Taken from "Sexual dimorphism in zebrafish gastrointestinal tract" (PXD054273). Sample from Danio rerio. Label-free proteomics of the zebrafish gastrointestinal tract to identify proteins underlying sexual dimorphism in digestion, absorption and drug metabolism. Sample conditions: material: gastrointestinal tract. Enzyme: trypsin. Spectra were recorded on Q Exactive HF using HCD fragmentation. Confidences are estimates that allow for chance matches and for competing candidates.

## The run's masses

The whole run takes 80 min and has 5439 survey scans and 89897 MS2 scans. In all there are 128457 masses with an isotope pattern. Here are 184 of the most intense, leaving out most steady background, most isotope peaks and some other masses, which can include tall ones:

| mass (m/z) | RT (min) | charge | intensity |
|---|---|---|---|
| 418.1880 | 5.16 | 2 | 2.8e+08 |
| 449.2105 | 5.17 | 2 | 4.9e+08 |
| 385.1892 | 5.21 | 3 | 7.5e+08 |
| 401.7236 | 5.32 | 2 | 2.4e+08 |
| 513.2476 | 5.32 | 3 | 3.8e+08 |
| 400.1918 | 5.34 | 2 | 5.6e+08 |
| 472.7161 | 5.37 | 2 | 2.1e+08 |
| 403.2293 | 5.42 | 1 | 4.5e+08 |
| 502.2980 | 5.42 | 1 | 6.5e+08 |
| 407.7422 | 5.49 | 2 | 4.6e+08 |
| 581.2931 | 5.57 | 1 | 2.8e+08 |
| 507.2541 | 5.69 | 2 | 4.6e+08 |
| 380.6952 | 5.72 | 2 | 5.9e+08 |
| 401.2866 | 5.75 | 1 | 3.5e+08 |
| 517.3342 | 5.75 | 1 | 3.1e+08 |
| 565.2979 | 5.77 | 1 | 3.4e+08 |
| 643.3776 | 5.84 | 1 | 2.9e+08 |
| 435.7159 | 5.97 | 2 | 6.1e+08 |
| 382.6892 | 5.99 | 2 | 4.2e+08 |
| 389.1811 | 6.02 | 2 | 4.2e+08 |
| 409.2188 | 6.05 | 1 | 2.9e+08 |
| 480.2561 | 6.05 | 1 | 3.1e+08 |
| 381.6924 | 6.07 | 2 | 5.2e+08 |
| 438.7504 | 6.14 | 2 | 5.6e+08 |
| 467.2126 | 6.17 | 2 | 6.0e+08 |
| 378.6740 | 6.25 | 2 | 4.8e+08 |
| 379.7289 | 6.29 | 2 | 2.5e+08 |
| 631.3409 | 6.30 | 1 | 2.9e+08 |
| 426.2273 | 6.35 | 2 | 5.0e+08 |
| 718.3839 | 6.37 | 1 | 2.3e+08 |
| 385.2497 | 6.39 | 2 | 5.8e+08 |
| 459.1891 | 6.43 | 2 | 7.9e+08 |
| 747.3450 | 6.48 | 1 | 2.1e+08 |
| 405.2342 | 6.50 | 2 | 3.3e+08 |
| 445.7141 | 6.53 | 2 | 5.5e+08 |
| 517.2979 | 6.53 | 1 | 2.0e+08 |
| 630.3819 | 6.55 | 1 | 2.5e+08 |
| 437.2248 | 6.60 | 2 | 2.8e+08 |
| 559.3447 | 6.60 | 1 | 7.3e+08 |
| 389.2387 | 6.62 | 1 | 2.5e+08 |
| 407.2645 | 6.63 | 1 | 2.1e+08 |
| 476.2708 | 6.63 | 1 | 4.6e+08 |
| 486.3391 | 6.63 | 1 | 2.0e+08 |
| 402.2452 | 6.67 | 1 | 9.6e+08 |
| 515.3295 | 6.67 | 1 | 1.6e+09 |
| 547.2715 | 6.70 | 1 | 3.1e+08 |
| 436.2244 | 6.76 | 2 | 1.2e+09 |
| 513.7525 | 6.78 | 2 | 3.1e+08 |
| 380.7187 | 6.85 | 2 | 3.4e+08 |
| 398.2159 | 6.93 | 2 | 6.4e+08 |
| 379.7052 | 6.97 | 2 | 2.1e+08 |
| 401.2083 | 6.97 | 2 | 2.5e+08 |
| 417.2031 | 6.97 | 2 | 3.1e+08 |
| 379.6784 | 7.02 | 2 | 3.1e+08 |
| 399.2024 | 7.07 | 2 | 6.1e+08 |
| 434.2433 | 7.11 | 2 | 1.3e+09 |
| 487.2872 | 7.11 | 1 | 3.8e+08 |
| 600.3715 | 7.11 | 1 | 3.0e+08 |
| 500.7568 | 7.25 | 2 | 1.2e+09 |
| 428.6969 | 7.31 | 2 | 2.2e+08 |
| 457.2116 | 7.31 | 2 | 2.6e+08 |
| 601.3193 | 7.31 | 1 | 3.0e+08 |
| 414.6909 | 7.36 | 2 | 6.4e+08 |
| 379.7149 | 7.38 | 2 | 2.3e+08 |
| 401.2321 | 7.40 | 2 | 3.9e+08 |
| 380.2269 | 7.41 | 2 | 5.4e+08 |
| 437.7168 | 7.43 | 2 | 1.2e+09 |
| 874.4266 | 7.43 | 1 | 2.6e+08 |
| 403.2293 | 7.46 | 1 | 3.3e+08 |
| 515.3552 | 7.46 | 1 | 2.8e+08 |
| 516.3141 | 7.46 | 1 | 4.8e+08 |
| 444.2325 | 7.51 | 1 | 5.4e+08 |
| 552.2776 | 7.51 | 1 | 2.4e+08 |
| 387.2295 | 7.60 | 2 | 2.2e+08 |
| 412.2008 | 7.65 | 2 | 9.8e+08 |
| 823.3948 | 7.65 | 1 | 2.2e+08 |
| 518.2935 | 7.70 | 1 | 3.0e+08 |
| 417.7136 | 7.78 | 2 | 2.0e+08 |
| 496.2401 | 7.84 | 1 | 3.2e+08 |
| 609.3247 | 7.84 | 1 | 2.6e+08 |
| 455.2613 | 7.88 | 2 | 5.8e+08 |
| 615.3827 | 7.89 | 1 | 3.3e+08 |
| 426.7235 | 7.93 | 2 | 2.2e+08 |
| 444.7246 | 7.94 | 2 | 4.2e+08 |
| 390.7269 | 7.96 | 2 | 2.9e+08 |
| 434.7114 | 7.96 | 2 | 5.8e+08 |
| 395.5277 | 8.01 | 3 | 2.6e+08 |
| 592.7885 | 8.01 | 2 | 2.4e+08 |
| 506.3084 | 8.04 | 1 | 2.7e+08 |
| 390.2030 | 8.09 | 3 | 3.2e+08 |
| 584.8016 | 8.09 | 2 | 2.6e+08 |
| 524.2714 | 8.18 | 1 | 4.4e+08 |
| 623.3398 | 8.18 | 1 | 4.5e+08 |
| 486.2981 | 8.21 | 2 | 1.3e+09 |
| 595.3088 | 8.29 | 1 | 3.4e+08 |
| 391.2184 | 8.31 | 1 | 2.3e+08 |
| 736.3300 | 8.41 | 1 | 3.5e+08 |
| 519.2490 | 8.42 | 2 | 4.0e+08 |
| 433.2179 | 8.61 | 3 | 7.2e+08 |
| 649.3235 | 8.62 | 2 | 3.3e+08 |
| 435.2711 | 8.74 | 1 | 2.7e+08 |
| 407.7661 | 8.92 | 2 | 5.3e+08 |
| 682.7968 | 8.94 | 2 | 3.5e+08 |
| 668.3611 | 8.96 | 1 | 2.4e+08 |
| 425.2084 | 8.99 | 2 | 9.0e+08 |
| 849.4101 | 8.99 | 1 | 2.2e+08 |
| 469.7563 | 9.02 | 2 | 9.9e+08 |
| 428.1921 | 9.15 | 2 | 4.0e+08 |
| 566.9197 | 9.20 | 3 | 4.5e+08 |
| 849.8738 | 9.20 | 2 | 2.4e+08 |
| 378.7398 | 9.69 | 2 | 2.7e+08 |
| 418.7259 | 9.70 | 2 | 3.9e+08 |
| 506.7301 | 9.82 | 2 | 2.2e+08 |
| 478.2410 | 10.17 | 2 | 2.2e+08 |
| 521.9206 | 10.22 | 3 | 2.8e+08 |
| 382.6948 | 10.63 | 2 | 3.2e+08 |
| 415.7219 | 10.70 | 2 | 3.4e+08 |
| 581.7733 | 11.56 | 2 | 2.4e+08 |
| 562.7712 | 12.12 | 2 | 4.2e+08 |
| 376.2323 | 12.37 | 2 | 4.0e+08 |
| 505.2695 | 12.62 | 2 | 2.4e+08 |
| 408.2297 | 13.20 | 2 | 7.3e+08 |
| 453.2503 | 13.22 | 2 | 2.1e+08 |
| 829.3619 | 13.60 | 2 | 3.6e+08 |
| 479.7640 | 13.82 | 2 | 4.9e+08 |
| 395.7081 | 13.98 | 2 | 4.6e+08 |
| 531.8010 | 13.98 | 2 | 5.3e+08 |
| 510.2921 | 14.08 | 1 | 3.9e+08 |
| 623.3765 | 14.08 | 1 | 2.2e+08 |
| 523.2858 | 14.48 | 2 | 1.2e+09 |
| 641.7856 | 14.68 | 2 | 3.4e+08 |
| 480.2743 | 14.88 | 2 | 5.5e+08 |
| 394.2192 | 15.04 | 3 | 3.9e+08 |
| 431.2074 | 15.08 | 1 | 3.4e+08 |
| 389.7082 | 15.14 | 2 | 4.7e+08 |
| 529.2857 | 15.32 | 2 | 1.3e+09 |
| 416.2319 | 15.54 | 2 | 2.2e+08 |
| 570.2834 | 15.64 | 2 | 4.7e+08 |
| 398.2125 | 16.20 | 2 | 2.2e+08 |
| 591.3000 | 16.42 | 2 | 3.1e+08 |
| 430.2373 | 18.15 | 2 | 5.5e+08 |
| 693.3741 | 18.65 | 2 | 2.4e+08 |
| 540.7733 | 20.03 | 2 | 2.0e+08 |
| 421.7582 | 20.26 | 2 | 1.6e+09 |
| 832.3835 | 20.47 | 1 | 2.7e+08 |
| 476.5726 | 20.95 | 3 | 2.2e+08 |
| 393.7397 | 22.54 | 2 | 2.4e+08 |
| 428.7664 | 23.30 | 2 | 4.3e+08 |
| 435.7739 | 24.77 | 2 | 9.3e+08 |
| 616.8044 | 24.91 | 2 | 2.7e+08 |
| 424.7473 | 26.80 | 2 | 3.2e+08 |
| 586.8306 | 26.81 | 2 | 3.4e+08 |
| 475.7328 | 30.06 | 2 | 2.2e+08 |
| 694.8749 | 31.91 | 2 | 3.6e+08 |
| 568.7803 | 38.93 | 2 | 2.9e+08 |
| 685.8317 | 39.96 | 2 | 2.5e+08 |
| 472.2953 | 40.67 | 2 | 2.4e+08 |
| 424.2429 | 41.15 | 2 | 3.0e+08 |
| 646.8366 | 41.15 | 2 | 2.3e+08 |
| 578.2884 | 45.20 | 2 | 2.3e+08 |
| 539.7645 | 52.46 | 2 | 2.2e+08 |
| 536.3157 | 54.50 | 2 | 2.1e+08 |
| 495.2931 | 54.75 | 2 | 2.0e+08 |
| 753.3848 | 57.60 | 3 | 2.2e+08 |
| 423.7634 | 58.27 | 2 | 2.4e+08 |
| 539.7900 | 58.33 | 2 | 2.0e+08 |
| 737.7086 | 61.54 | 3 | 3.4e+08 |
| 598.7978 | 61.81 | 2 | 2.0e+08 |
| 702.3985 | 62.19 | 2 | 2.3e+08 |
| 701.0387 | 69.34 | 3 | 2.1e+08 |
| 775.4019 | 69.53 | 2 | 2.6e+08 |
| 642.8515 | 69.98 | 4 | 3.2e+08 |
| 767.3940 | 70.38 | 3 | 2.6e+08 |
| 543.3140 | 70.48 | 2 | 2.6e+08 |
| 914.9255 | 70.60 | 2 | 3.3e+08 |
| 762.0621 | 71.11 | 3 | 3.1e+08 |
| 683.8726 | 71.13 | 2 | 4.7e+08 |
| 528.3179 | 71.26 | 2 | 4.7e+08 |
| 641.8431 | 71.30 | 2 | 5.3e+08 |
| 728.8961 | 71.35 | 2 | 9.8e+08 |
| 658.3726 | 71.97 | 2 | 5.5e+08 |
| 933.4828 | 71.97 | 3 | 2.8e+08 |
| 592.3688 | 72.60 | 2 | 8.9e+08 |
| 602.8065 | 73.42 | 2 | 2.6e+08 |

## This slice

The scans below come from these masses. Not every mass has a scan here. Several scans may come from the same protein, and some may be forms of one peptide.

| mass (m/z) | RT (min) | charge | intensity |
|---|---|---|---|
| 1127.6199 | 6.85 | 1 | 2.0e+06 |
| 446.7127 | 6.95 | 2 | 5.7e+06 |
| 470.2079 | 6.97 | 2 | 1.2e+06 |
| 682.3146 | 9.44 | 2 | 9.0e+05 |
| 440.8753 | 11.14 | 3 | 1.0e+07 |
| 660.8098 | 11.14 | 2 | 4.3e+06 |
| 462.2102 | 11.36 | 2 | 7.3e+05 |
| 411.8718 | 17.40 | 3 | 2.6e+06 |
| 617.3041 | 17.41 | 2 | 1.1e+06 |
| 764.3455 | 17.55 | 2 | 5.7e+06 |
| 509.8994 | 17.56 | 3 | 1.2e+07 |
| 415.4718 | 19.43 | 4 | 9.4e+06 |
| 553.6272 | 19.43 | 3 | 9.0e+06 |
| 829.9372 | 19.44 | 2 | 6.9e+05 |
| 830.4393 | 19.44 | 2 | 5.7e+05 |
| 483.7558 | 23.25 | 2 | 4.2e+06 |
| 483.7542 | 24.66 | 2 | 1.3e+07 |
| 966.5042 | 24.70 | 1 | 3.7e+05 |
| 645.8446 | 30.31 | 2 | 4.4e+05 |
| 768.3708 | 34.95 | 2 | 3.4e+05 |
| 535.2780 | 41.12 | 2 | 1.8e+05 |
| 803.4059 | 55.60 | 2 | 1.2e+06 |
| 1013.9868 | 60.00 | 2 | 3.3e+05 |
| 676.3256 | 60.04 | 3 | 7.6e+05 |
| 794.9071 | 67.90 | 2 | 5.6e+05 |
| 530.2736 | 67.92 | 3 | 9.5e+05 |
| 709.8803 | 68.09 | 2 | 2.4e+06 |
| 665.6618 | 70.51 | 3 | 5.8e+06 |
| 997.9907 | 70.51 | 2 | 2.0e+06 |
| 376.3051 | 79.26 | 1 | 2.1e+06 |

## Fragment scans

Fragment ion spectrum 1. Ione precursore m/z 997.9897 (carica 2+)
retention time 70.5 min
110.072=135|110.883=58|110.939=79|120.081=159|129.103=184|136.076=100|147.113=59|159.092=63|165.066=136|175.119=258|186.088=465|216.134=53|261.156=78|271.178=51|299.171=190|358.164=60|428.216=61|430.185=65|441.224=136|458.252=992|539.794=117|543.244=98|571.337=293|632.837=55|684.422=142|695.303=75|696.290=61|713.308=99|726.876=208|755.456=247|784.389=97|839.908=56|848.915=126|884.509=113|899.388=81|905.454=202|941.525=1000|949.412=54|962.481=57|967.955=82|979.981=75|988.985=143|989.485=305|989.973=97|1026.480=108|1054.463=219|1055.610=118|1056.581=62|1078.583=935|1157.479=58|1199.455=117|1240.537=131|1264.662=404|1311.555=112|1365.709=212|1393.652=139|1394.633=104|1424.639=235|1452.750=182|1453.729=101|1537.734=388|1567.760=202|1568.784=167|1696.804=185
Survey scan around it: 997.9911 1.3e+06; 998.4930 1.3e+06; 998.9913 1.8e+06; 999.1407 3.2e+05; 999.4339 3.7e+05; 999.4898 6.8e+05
Top hit: ANIEDSTWHGEALLPWR
How sure: 99%
Runners-up: none
Source protein: UPF0462 protein C4orf33 homolog (zgc:77739, Q6P2T7)
Annotation:
941.525 y8
458.252 y3
1078.583 y9
186.088 b2
1264.662 y10
1537.734 b14
989.485 prec-NH3 2+
571.337 y4
175.119 y1
755.456 y6
1424.639 b13
1054.463 b9
1365.709 y11
726.876 y12 2+
905.454 y15 2+
1567.760 y13
299.171 b3
1696.804 y14
1452.750 y12
988.985 prec-H2O 2+
684.422 y5
441.224 y3-NH3
110.072 imm(H)
1240.537 b11
848.915 y14 2+
539.794 y9 2+
884.509 y7
1311.555 b12
713.308 b7-H2O
543.244 b5
784.389 y13 2+
899.388 b8-H2O
159.092 imm(W)
428.216 b4
358.164 internal IED
962.481 y16 2+
839.908 y14-H2O 2+
632.837 y10 2+
271.178 a3

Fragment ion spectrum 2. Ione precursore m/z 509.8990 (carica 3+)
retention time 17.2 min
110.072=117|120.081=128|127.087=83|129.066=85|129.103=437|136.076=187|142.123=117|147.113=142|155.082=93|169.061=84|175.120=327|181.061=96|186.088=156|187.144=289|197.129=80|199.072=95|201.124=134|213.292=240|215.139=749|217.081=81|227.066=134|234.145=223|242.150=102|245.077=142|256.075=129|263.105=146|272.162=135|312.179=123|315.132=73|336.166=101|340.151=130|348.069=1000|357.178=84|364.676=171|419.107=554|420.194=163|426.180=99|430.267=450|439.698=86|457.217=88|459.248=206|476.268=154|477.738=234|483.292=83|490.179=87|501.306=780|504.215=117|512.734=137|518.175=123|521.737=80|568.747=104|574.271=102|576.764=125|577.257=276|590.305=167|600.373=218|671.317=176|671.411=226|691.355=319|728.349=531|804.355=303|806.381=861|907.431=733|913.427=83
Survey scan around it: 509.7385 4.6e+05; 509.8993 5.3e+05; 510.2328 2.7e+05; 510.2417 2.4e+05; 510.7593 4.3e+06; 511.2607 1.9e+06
Top hit: EDLQEGQGPDFHR
How sure: 99%
Runners-up: none
Source protein: UPF0462 protein C4orf33 homolog (zgc:77739, Q6P2T7)
Annotation:
728.349 y6
175.120 y1
577.257 y10-NH3 2+
459.248 y3
671.317 y5
364.676 y6 2+
420.194 y7-NH3 2+
245.077 b2
512.734 y9-H2O 2+
227.066 b2-H2O
340.151 b3-H2O
120.081 imm(F)
576.764 y10-H2O 2+
312.179 y2
504.215 prec-NH3 3+
110.072 imm(H)
574.271 y4
336.166 y5 2+
457.217 y8 2+
357.178 internal DLQ
913.427 y8
217.081 a2
521.737 y9 2+
315.132 internal QEG
Looks chimeric with: ITDTNGPFR (2+), giving b2 215.139, y5 590.305, y6 691.355, y7 806.381, y8 907.431

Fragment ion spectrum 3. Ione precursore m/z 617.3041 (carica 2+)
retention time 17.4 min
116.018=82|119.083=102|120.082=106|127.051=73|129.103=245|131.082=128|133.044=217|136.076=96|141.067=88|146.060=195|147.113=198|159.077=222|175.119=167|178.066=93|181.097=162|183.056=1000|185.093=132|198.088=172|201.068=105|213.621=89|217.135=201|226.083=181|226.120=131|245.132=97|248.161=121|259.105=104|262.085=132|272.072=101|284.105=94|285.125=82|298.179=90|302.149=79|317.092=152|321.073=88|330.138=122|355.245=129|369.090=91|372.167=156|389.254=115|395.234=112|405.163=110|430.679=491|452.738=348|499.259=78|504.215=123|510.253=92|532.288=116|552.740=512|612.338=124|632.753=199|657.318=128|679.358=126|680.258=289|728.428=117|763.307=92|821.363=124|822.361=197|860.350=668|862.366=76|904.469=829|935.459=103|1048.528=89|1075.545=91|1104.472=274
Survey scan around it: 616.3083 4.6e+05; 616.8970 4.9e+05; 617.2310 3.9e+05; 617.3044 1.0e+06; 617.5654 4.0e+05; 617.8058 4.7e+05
Top hit: ASGNPQFHFTK
How sure: 99%
Runners-up: none
Source protein: Ig mu chain C region membrane-bound form isoform X7 (ighd, A0AC58J2R7)
Annotation:
904.469 y7
452.738 y7 2+
129.103 y1-H2O
159.077 b2
147.113 y1
822.361 b8-NH3
198.088 b3-H2O
657.318 internal PQFHF
131.082 a2
679.358 y5
821.363 b8-H2O
330.138 b4
248.161 y2
532.288 y4
395.234 y3
120.082 imm(F)
259.105 internal SGN
1075.545 y9
141.067 b2-H2O
302.149 a4

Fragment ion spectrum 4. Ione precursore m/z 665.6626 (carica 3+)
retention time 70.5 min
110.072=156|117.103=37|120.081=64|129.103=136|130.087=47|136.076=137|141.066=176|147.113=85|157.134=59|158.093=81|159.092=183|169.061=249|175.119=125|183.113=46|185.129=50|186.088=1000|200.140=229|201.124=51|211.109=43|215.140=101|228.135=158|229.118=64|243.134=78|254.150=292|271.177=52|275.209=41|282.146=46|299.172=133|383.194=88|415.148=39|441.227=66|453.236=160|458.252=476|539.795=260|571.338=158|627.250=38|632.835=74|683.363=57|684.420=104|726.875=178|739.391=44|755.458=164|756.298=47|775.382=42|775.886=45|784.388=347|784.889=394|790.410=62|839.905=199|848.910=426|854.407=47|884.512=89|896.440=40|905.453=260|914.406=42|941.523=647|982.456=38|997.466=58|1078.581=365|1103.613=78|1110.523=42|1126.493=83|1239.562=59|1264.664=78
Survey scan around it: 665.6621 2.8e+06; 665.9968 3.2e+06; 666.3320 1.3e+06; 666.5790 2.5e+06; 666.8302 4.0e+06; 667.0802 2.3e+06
Same neutral mass as scan 1, in a different charge state and at about the same time. Recurring here: scan 1's y9, y9 2+, y10, y10 2+, y12 2+, y13 2+, y14 2+ and y15 2+.
Top hit: ANIEDSTWHGEALLPWR
How sure: 99%
Runners-up: none
Source protein: UPF0462 protein C4orf33 homolog (zgc:77739, Q6P2T7)
Annotation:
186.088 b2
941.523 y8
458.252 y3
848.910 y14 2+
784.889 y13 2+ 13C
1078.581 y9
784.388 y13 2+
539.795 y9 2+
905.453 y15 2+
169.061 b2-NH3
200.140 internal NI-CO
839.905 y14-H2O 2+
159.092 imm(W)
726.875 y12 2+
755.458 y6
571.338 y4
228.135 internal NI
110.072 imm(H)
299.172 b3
175.119 y1
684.420 y5
215.140 internal IE-CO
158.093 a2
243.134 internal IE
1264.664 y10
632.835 y10 2+
441.227 y3-NH3
157.134 internal AL-CO
683.363 y11 2+
271.177 a3
185.129 internal AL
282.146 b3-NH3
775.886 y13-H2O 2+ 13C
775.382 y13-H2O 2+
896.440 y15-H2O 2+

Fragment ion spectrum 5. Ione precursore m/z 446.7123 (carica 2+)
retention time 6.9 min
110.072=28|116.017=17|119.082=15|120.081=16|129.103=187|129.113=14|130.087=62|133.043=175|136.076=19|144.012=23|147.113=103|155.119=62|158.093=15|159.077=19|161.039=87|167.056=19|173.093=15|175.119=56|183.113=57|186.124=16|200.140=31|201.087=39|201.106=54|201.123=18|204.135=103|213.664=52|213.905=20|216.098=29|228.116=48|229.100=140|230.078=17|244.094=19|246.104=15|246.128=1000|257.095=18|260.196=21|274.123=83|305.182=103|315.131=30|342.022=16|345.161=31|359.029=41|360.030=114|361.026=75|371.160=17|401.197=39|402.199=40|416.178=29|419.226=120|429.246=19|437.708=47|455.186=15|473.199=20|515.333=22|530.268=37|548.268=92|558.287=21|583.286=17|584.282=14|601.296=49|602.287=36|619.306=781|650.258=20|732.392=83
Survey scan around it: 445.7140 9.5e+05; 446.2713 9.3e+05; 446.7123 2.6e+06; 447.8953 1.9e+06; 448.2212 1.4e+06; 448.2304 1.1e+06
Top hit: C[+57.0215]IAENTGK
How sure: 99%
Runners-up: none
Source protein: Ig mu chain C region membrane-bound form isoform X7 (ighd, A0AC58J2R7)
Annotation:
246.128 a2
619.306 y6
129.103 y1-H2O
133.043 a1
419.226 y4
305.182 y3
147.113 y1
204.135 y2
548.268 y5
732.392 y7
274.123 b2
130.087 y1-NH3
601.296 y6-H2O
437.708 prec-H2O 2+
402.199 y4-NH3
201.087 internal AE
345.161 b3
315.131 internal AEN
216.098 internal NT
416.178 internal AENT
159.077 internal TG
244.094 internal EN
186.124 y2-H2O
173.093 internal AE-CO

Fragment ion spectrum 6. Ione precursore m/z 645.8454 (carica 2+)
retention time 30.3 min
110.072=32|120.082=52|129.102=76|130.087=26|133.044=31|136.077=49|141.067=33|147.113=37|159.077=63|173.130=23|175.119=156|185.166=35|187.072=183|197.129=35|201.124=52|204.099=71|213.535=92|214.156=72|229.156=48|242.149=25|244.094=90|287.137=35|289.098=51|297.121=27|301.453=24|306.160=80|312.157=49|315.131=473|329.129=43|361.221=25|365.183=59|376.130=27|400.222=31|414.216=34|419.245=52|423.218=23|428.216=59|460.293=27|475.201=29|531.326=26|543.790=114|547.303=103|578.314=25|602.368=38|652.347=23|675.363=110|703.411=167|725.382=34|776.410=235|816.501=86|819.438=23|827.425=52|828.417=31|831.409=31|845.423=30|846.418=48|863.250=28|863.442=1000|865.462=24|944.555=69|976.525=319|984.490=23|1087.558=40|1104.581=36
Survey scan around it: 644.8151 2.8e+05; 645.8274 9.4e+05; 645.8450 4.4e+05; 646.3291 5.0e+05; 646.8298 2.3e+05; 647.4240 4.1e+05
Top hit: VSC[+57.0215]QLTAAVVSR
How sure: 99%
Runners-up: none
Source protein: Aquaporin (aqp11, A0A0R4IIL3)
Annotation:
703.411 y7
175.119 y1
543.790 y10-H2O 2+
816.501 y8
944.555 y9
329.129 b3-H2O
1087.558 y10-NH3
602.368 y6
1104.581 y10
831.409 b8
133.044 imm(C(cam))
475.201 b4
460.293 y4
531.326 y5
361.221 y3
Looks chimeric with: ADQISTQQLMR (2+), giving b2 187.072, y2 306.160, b3 315.131, y3 419.245, b4 428.216, y4 547.303, y5 675.363, y6 776.410, y7 863.442, y8 976.525

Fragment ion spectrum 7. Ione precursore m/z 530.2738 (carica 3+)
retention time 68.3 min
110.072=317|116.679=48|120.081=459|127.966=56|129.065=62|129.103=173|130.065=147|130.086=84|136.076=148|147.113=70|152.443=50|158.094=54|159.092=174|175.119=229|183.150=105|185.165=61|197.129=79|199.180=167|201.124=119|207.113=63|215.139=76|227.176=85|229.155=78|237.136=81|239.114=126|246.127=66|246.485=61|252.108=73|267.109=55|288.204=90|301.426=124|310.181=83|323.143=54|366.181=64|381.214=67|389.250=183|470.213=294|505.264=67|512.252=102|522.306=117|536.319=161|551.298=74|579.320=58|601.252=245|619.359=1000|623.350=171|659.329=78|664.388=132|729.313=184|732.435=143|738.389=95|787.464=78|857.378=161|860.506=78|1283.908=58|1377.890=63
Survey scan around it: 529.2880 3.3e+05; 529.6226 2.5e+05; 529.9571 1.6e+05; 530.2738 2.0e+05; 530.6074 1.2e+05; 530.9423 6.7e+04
Top hit: HNAFMQQLPLSFR
How sure: 99%
Runners-up: none
Source protein: UPF0462 protein C4orf33 homolog (zgc:77739, Q6P2T7)
Annotation:
619.359 y5
120.081 imm(F)
110.072 imm(H)
470.213 b4
601.252 b5
175.119 y1
729.313 b6
857.378 b7
732.435 y6
201.124 internal LS
522.306 y4
310.181 y5 2+
860.506 y7
551.298 y9-H2O 2+
252.108 b2
158.094 y1-NH3
323.143 b3

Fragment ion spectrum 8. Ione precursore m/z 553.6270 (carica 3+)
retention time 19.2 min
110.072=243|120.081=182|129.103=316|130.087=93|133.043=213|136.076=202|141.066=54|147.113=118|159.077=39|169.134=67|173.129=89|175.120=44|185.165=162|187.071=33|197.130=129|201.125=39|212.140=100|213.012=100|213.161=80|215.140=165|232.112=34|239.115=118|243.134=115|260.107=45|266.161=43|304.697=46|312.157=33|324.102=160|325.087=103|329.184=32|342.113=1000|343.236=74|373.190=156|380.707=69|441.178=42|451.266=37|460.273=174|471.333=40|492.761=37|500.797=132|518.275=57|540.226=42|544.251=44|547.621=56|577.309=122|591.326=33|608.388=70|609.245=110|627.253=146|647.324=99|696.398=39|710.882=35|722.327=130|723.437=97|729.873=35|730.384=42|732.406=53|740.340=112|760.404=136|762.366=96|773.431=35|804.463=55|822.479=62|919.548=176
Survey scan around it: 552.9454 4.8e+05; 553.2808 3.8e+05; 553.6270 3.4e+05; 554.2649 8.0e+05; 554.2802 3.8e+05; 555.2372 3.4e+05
Top hit: HTWDSLPVDHKPVK
How sure: 99%
Runners-up: none
Source protein: UPF0462 protein C4orf33 homolog (zgc:77739, Q6P2T7)
Annotation:
129.103 y1-H2O
110.072 imm(H)
919.548 y8
460.273 y8 2+
627.253 b5
722.327 b6-H2O
577.309 internal PVDHK
147.113 y1
239.115 b2
740.340 b6
609.245 b5-H2O
130.087 y1-NH3
343.236 y3
608.388 y5
822.479 y7
547.621 prec-H2O 3+
804.463 y7-H2O
304.697 y5 2+
540.226 b4
471.333 y4
451.266 y8-H2O 2+
710.882 y12 2+
312.157 internal PVD

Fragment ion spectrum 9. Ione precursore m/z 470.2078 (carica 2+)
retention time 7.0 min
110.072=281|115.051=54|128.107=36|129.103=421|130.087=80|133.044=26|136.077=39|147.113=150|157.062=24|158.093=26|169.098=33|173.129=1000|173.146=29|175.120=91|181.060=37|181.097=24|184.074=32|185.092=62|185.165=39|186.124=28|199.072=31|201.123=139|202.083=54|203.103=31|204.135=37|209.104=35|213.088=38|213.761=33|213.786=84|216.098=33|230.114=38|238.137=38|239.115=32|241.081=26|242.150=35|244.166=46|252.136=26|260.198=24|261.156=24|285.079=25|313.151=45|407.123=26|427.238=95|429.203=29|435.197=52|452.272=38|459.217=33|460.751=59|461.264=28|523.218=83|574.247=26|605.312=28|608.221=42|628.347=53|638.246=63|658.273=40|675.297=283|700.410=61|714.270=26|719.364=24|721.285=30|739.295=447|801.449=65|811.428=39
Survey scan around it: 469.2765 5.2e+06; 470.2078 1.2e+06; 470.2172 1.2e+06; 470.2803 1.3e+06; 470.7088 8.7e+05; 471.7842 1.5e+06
Top hit: SITDNM[+15.9949]DK
How sure: 99%
Runners-up: none
Source protein: Ig mu chain C region membrane-bound form isoform X7 (ighd, A0AC58J2R7)
Annotation:
173.129 a2
739.295 y6
129.103 y1-H2O
675.297 y6-CH4SO
147.113 y1
201.123 b2
523.218 y4
130.087 y1-NH3
638.246 y5
721.285 y6-H2O
574.247 y5-CH4SO

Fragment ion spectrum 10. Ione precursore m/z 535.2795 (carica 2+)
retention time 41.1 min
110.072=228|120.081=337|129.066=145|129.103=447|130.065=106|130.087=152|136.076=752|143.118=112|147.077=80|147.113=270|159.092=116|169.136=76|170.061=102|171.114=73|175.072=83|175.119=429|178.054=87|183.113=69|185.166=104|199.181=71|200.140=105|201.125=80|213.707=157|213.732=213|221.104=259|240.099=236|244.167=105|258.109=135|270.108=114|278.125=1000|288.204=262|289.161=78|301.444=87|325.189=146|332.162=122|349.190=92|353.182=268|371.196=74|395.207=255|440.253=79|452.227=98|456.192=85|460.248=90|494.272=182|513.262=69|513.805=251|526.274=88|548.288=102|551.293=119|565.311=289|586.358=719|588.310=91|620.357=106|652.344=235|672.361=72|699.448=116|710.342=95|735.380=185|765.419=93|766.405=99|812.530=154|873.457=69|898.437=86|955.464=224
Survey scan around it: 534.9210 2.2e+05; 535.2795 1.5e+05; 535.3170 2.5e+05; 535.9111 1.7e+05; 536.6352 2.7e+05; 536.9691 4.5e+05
Top hit: no peptide assigned

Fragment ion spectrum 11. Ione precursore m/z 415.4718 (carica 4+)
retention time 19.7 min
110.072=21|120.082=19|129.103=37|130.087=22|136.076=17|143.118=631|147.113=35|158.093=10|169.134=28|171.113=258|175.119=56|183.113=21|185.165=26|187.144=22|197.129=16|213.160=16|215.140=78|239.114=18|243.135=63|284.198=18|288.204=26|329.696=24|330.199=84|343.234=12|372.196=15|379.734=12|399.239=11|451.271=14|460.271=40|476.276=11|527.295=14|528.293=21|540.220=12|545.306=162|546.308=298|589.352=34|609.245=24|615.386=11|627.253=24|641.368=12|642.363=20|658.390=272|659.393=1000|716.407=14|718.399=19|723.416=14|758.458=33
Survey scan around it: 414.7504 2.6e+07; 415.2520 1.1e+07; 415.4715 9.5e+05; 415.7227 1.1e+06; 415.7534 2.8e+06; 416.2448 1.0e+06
The same neutral mass as scan 8, at another charge. The peaks in common include scan 8's b2, b4, b5, y1, y3 and y8 2+.
Top hit: HTWDSLPVDHKPVK
How sure: 90%
Runners-up: none
Source protein: UPF0462 protein C4orf33 homolog (zgc:77739, Q6P2T7)
Annotation:
460.271 y8 2+
129.103 y1-H2O
147.113 y1
627.253 b5
609.245 b5-H2O
130.087 y1-NH3
110.072 imm(H)
239.114 b2
723.416 y6
451.271 y8-H2O 2+
540.220 b4
343.234 y3

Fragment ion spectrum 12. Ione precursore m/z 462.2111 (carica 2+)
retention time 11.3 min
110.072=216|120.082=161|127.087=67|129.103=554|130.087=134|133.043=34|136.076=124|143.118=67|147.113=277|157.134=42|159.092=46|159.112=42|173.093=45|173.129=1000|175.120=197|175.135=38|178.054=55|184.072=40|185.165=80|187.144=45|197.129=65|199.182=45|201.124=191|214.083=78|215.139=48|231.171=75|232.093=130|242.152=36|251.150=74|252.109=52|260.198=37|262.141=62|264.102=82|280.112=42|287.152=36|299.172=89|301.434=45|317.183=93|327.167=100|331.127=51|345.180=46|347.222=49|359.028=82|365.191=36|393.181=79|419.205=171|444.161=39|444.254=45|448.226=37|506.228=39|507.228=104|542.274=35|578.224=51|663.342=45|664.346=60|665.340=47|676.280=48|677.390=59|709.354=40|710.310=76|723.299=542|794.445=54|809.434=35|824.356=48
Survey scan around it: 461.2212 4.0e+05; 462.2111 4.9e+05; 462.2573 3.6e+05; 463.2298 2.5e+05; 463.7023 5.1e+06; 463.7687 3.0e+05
Against scan 9, the neutral mass is about 15.99 Da lighter. The peaks in common include scan 9's b2 and y1. Shifted by that mass: that scan's y4 to 507.228, y6 to 723.299.
Top hit: SITDNMDK
How sure: 98%
Runners-up: none
Source protein: Ig mu chain C region membrane-bound form isoform X7 (ighd, A0AC58J2R7)
Annotation:
173.129 a2
129.103 y1-H2O
723.299 y6
147.113 y1
201.124 b2
130.087 y1-NH3
507.228 y4
393.181 y3
262.141 y2
331.127 internal TDN

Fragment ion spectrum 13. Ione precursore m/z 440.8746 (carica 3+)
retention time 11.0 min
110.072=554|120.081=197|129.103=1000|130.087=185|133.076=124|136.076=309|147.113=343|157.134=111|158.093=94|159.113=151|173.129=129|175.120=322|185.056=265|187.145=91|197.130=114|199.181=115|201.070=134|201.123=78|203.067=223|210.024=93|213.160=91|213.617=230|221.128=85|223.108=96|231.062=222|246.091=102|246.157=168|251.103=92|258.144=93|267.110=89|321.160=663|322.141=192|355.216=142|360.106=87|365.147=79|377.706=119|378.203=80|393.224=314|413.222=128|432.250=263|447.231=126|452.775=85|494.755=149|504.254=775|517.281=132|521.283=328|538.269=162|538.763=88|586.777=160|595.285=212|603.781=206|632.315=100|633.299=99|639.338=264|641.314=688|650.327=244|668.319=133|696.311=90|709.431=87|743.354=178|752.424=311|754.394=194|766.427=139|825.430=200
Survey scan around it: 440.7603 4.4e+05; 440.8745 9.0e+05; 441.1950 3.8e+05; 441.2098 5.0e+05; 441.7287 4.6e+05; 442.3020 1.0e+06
Top hit: MNSYAIHGSGAGR
How sure: 99%
Runners-up: none
Source protein: UPF0462 protein C4orf33 homolog (zgc:77739, Q6P2T7)
Annotation:
504.254 y6
641.314 y7
321.160 y7 2+
110.072 imm(H)
175.120 y1
136.076 imm(Y)
595.285 y12 2+
825.430 y9
754.394 y8
322.141 internal SYA
538.269 y11 2+
586.777 y12-NH3 2+
494.755 y10 2+
413.222 y9 2+
447.231 y5
377.706 y8 2+
246.091 b2
158.093 y1-NH3
365.147 internal NSY

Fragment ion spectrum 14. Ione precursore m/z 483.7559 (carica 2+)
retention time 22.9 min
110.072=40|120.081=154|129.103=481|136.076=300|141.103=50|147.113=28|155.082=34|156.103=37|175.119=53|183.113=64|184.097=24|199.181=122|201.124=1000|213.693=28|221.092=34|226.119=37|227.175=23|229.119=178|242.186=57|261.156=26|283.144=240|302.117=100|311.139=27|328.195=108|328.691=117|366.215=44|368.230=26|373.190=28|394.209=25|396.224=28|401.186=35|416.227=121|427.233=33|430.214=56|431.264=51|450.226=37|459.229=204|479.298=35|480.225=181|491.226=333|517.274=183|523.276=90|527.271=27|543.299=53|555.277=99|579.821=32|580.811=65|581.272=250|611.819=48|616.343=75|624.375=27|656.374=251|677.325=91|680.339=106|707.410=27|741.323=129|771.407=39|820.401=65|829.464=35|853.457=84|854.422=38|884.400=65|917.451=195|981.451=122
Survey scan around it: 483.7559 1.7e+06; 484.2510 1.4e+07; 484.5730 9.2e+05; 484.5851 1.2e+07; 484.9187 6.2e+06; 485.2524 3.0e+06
Top hit: YFPQGINK
How sure: 90%
Runners-up: none
Source protein: UPF0462 protein C4orf33 homolog (zgc:77739, Q6P2T7)
Annotation:
129.103 y1-H2O
136.076 imm(Y)
656.374 y6
283.144 a2
120.081 imm(F)
328.691 y6 2+
820.401 b7
431.264 y4
147.113 y1
311.139 b2
261.156 y2
Looks chimeric with: DLLKPGM[+15.9949]VTGM[+15.9949]TR (3+), giving y1 175.119, b2 229.119, y4 480.225, y5 581.272, b6 624.375, y6 680.339, b7 771.407, y8 884.400, y9 981.451

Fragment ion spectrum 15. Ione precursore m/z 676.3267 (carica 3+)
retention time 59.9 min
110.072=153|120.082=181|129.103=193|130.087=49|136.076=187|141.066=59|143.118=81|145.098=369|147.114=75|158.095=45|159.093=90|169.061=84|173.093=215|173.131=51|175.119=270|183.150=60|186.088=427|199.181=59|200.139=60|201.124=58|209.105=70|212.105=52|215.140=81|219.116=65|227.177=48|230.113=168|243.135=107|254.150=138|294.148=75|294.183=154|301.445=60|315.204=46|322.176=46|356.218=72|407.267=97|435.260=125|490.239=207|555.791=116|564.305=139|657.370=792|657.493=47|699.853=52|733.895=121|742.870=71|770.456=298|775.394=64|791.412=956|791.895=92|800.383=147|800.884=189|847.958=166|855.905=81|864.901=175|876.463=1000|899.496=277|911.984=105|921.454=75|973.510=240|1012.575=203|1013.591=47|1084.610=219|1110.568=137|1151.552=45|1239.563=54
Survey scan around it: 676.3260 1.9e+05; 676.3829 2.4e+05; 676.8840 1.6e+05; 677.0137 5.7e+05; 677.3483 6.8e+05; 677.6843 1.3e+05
Relative to scan 4, the neutral mass is about 31.99 Da heavier. Shared peaks include that scan's b2 and y1. Shifted by that mass, divided by the ion's charge: that scan's y3 to 490.239, y8 to 973.510, y9 to 1110.568, y9 2+ to 555.791, y12 2+ to 742.870.
Top hit: ANIEDSTWHGEALLPW[+31.9898]R
How sure: 85%
Runners-up: none
Source protein: UPF0462 protein C4orf33 homolog (zgc:77739, Q6P2T7)
Annotation:
186.088 b2
175.119 y1
973.510 y8
490.239 y3
800.884 y13 2+ 13C
864.901 y14 2+
110.072 imm(H)
800.383 y13 2+
1110.568 y9
555.791 y9 2+
159.093 imm(W)
169.061 b2-NH3
855.905 y14-H2O 2+
921.454 y15 2+
742.870 y12 2+
158.095 a2

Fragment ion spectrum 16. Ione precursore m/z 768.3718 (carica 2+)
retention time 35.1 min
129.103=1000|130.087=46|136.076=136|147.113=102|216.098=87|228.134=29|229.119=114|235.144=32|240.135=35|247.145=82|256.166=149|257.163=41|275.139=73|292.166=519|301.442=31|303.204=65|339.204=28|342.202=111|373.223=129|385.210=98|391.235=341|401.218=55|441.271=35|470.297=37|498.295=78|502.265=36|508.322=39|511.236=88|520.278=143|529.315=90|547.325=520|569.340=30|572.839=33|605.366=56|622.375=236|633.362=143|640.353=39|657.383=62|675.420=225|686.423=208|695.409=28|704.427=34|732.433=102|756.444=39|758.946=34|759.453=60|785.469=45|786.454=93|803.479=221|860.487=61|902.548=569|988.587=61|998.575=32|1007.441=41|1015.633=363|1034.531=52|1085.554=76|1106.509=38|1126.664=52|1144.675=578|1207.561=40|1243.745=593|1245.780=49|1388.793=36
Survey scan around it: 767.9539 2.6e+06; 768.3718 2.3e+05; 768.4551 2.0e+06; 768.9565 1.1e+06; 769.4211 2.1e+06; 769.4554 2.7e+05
Top hit: SQITVENSEWTGGK
How sure: 40%
Runners-up: none
Source protein: Ig mu chain C region membrane-bound form isoform X7 (ighd, A0AC58J2R7), if the peptide is right
Annotation:
129.103 y1-H2O
147.113 y1
216.098 b2
130.087 y1-NH3
1007.441 y9
1207.561 y11
1106.509 y10

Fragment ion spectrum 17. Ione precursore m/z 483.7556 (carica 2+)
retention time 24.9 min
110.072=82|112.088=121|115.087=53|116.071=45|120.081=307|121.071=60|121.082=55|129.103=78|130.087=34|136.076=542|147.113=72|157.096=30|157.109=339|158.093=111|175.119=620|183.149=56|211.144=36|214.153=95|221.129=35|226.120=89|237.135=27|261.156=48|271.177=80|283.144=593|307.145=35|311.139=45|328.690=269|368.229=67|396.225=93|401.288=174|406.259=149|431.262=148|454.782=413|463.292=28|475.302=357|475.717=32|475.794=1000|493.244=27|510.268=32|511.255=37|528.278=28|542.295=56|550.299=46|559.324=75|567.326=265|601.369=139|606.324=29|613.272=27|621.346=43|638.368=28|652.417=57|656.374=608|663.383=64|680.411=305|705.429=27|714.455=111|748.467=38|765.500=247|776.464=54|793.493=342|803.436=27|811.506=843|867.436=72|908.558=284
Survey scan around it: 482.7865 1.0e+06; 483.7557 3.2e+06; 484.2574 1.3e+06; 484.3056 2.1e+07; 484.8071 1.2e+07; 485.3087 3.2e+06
The same precursor as scan 14, but 2 min later. The peaks in common include scan 14's b2, y1, y2, y4, y6 and y6 2+.
Top hit: YFPQGINK
How sure: 99%
Runners-up: none
Source protein: UPF0462 protein C4orf33 homolog (zgc:77739, Q6P2T7)
Annotation:
656.374 y6
283.144 a2
136.076 imm(Y)
120.081 imm(F)
328.690 y6 2+
431.262 y4
396.225 internal PQGI
129.103 y1-H2O
559.324 y5
147.113 y1
542.295 y5-NH3
261.156 y2
311.139 b2
130.087 y1-NH3
510.268 internal PQGIN
803.436 y7

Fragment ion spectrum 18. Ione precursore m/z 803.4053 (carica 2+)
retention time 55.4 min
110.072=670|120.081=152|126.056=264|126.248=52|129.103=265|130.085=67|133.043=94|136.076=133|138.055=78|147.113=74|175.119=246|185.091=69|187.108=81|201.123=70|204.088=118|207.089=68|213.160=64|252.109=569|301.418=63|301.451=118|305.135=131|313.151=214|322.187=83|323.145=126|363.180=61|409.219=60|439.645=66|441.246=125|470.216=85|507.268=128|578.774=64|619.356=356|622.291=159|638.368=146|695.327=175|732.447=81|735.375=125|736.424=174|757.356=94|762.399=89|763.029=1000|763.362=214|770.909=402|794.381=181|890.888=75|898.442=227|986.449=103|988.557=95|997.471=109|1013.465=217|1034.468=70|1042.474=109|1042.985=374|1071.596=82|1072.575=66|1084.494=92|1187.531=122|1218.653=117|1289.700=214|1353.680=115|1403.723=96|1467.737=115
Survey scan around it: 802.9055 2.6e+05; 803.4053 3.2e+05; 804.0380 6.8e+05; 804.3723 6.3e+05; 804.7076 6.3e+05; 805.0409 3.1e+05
Top hit: HNAFM[+15.9949]QQLPLSFR via the M+1 peak
How sure: 99%
Runners-up: none
Source protein: UPF0462 protein C4orf33 homolog (zgc:77739, Q6P2T7)
Annotation:
110.072 imm(H)
252.109 b2
770.909 prec-CH4SO 2+
619.356 y5
175.119 y1
1289.700 y11-CH4SO
120.081 imm(F)
305.135 b3-H2O
323.145 b3
1467.737 y12
986.449 b8
988.557 y8
470.216 b4
322.187 y2
1071.596 y9-CH4SO
732.447 y6
409.219 y3

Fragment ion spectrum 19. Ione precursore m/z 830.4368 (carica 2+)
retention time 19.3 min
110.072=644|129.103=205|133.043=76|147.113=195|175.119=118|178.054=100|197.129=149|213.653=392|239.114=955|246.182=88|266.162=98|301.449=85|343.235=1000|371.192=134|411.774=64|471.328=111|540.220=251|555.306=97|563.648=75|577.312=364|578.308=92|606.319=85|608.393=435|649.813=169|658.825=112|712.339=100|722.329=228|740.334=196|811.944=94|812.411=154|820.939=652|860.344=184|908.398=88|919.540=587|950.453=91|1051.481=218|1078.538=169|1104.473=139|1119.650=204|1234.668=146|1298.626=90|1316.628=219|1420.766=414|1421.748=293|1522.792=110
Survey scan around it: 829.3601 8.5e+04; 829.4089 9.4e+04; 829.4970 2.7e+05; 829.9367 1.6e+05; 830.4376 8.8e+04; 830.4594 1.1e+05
Top hit: HTWDSLPVDHKPVK via the M+1 peak
How sure: 99%
Runners-up: none
Source protein: UPF0462 protein C4orf33 homolog (zgc:77739, Q6P2T7)
Annotation:
343.235 y3
239.114 b2
820.939 prec-H2O 2+
110.072 imm(H)
919.540 y8
608.393 y5
1420.766 y12
577.312 internal PVDHK
540.220 b4
722.329 b6-H2O
1316.628 b11
1051.481 b9
129.103 y1-H2O
1119.650 y10
740.334 b6
147.113 y1
649.813 b11-H2O 2+
197.129 internal PV
1234.668 y11
658.825 b11 2+
471.328 y4
712.339 a6
266.162 internal HK
1298.626 b11-H2O
246.182 y2

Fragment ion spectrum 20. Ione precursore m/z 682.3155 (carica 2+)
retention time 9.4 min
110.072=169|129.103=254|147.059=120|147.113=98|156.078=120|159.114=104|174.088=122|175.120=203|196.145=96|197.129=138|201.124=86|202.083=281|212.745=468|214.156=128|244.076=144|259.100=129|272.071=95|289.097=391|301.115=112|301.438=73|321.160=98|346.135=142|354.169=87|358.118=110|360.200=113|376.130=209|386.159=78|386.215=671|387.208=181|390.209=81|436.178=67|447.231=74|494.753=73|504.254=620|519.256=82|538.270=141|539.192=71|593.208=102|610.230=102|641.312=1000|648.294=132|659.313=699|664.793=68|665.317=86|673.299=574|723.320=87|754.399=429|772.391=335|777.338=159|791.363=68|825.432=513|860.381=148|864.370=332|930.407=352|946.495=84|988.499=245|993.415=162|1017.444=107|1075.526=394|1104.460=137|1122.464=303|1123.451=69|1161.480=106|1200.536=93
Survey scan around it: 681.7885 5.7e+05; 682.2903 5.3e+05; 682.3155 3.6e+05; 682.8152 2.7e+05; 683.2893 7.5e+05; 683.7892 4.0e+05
Top hit: unknown

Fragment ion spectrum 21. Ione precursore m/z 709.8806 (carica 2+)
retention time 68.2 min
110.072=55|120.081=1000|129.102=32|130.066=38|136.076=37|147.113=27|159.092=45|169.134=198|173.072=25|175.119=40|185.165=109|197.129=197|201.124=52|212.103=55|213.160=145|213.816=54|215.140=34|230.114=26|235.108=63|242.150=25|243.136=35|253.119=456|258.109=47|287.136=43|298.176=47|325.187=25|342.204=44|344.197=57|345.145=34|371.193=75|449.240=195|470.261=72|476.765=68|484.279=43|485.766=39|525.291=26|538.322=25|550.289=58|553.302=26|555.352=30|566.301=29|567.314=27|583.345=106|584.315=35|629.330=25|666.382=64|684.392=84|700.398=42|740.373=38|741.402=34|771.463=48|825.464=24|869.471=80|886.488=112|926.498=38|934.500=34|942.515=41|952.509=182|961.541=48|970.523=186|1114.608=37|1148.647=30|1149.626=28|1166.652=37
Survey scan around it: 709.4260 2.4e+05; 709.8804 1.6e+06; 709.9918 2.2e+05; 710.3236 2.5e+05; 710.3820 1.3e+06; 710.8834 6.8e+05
Top hit: VLEQLTGQTPVFS
How sure: 99%
Runners-up: none
Source protein: Large ribosomal subunit protein uL5 (rpl11, Q6IQI6)
Annotation:
120.081 imm(F)
253.119 y2
169.134 internal PV-CO
197.129 internal PV
449.240 y4
970.523 b9
952.509 b9-H2O
213.160 b2
185.165 a2
583.345 b5
684.392 b6
869.471 b8
371.193 internal LEQ
470.261 b4
666.382 b6-H2O
235.108 y2-H2O
550.289 y5
344.197 internal PVF
212.103 internal QT-H2O
298.176 internal TPV
258.109 internal EQ
342.204 b3
484.279 internal LEQL
287.136 internal TGQ
1166.652 b11
243.136 internal LE
215.140 internal LT
555.352 a5
1149.626 b11-NH3
230.114 internal QT
242.150 internal QL

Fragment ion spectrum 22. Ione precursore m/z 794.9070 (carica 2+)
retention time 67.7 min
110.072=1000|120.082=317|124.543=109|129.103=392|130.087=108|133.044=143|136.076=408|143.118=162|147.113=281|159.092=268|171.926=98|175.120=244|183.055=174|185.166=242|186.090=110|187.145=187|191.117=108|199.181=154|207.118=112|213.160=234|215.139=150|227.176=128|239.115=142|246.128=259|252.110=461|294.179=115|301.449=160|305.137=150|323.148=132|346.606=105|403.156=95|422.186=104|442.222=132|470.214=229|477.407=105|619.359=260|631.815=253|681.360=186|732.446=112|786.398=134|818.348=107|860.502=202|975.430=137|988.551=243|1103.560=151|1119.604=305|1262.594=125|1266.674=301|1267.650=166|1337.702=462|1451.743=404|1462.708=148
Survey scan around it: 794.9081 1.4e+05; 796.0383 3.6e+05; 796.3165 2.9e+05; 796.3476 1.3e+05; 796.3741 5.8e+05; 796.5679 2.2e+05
Same neutral mass as scan 7, in a different charge state. Shared peaks include scan 7's b2, b3, b4, y1, y5, y6 and y7.
Top hit: HNAFMQQLPLSFR
How sure: 99%
Runners-up: none
Source protein: UPF0462 protein C4orf33 homolog (zgc:77739, Q6P2T7)
Annotation:
110.072 imm(H)
1337.702 y11
252.110 b2
1451.743 y12
120.082 imm(F)
1119.604 y9
1266.674 y10
619.359 y5
175.120 y1
988.551 y8
470.214 b4
860.502 y7
1267.650 b11
305.137 b3-H2O
786.398 prec-NH3 2+
442.222 a4
323.148 b3
732.446 y6
186.090 internal NA

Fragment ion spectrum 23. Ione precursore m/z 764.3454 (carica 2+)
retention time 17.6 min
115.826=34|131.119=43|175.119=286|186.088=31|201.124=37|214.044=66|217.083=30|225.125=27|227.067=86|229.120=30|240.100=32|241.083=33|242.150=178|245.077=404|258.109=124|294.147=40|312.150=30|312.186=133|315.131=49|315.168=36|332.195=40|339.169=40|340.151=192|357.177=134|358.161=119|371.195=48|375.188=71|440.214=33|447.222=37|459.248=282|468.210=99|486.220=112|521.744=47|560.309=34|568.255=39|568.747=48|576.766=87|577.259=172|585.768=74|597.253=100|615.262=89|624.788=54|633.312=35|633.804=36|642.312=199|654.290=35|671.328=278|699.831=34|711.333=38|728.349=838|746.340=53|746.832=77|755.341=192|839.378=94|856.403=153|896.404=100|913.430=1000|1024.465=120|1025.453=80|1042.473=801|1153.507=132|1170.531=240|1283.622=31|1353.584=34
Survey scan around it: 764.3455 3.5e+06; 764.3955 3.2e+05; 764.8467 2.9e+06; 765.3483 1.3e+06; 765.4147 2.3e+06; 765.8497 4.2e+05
Same neutral mass as scan 2, in a different charge state and at about the same time. Shared peaks include scan 2's b2, y1, y3, y5, y6, y8 and y9 2+.
Top hit: EDLQEGQGPDFHR
How sure: 99%
Runners-up: none
Source protein: UPF0462 protein C4orf33 homolog (zgc:77739, Q6P2T7)
Annotation:
913.430 y8
728.349 y6
1042.473 y9
245.077 b2
175.119 y1
459.248 y3
671.328 y5
1170.531 y10
642.312 y11 2+
340.151 b3-H2O
755.341 prec-H2O 2+
242.150 internal LQ
577.259 y10-NH3 2+
856.403 y7
357.177 internal DLQ
1153.507 y10-NH3
258.109 internal QE
1024.465 y9-H2O
358.161 b3
486.220 b4
896.404 y8-NH3
597.253 b5-H2O
468.210 b4-H2O
839.378 y7-NH3
615.262 b5
576.766 y10-H2O 2+
227.067 b2-H2O
1025.453 y9-NH3
585.768 y10 2+
315.131 internal QEG
371.195 internal LQE
521.744 y9 2+
201.124 internal DL-CO
633.804 y11-NH3 2+
633.312 y11-H2O 2+
1353.584 b12
699.831 y12 2+
240.100 internal QE-H2O
1283.622 y11
186.088 internal GQ
229.120 internal DL
217.083 a2

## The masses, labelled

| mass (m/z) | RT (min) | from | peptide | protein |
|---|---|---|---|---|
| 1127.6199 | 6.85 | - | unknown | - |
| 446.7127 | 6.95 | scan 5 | C[+57.0215]IAENTGK | ighd |
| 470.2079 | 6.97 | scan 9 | SITDNM[+15.9949]DK | ighd |
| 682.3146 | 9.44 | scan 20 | unknown | - |
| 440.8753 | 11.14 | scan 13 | MNSYAIHGSGAGR | zgc:77739 |
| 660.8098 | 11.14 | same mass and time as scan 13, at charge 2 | MNSYAIHGSGAGR | zgc:77739 |
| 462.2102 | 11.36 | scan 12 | SITDNMDK | ighd |
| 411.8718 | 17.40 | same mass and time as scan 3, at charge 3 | ASGNPQFHFTK | ighd |
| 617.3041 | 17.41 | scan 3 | ASGNPQFHFTK | ighd |
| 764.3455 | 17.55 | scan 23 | EDLQEGQGPDFHR | zgc:77739 |
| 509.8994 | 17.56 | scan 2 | EDLQEGQGPDFHR | zgc:77739 |
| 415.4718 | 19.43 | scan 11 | HTWDSLPVDHKPVK | zgc:77739 |
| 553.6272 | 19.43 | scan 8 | HTWDSLPVDHKPVK | zgc:77739 |
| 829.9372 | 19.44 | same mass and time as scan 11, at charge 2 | HTWDSLPVDHKPVK | zgc:77739 |
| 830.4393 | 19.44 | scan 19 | HTWDSLPVDHKPVK via the M+1 peak | zgc:77739 |
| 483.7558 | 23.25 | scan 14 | YFPQGINK | zgc:77739 |
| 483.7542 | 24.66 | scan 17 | YFPQGINK | zgc:77739 |
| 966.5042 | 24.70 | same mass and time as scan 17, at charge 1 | YFPQGINK | zgc:77739 |
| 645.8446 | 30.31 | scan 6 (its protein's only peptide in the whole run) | VSC[+57.0215]QLTAAVVSR | aqp11 (rests on one peptide) |
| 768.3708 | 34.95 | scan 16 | SQITVENSEWTGGK (only a guess) | ighd, if the peptide is right |
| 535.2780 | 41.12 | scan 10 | unknown | - |
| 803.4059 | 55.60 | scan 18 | HNAFM[+15.9949]QQLPLSFR via the M+1 peak | zgc:77739 |
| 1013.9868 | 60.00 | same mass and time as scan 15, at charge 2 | ANIEDSTWHGEALLPW[+31.9898]R | zgc:77739 |
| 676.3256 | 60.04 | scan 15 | ANIEDSTWHGEALLPW[+31.9898]R | zgc:77739 |
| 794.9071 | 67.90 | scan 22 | HNAFMQQLPLSFR | zgc:77739 |
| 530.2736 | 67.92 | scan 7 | HNAFMQQLPLSFR | zgc:77739 |
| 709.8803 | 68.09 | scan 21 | VLEQLTGQTPVFS | rpl11 |
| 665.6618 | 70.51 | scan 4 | ANIEDSTWHGEALLPWR | zgc:77739 |
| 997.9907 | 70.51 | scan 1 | ANIEDSTWHGEALLPWR | zgc:77739 |
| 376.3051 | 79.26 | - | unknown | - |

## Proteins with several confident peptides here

- Scans 1, 2, 4, 7, 8, 11, 13, 14, 15, 17, 18, 19, 22 and 23: 6 peptides of UPF0462 protein C4orf33 homolog (zgc:77739, Q6P2T7). These scans cover residues 7-20, 94-144 and 155-167 of its 197 residues.
- Scans 3, 5, 9 and 12: 3 peptides of Ig mu chain C region membrane-bound form isoform X7 (ighd, A0AC58J2R7). These scans cover residues 382-392, 432-439 and 552-559 of its 575 residues. Scan 16 may belong here too.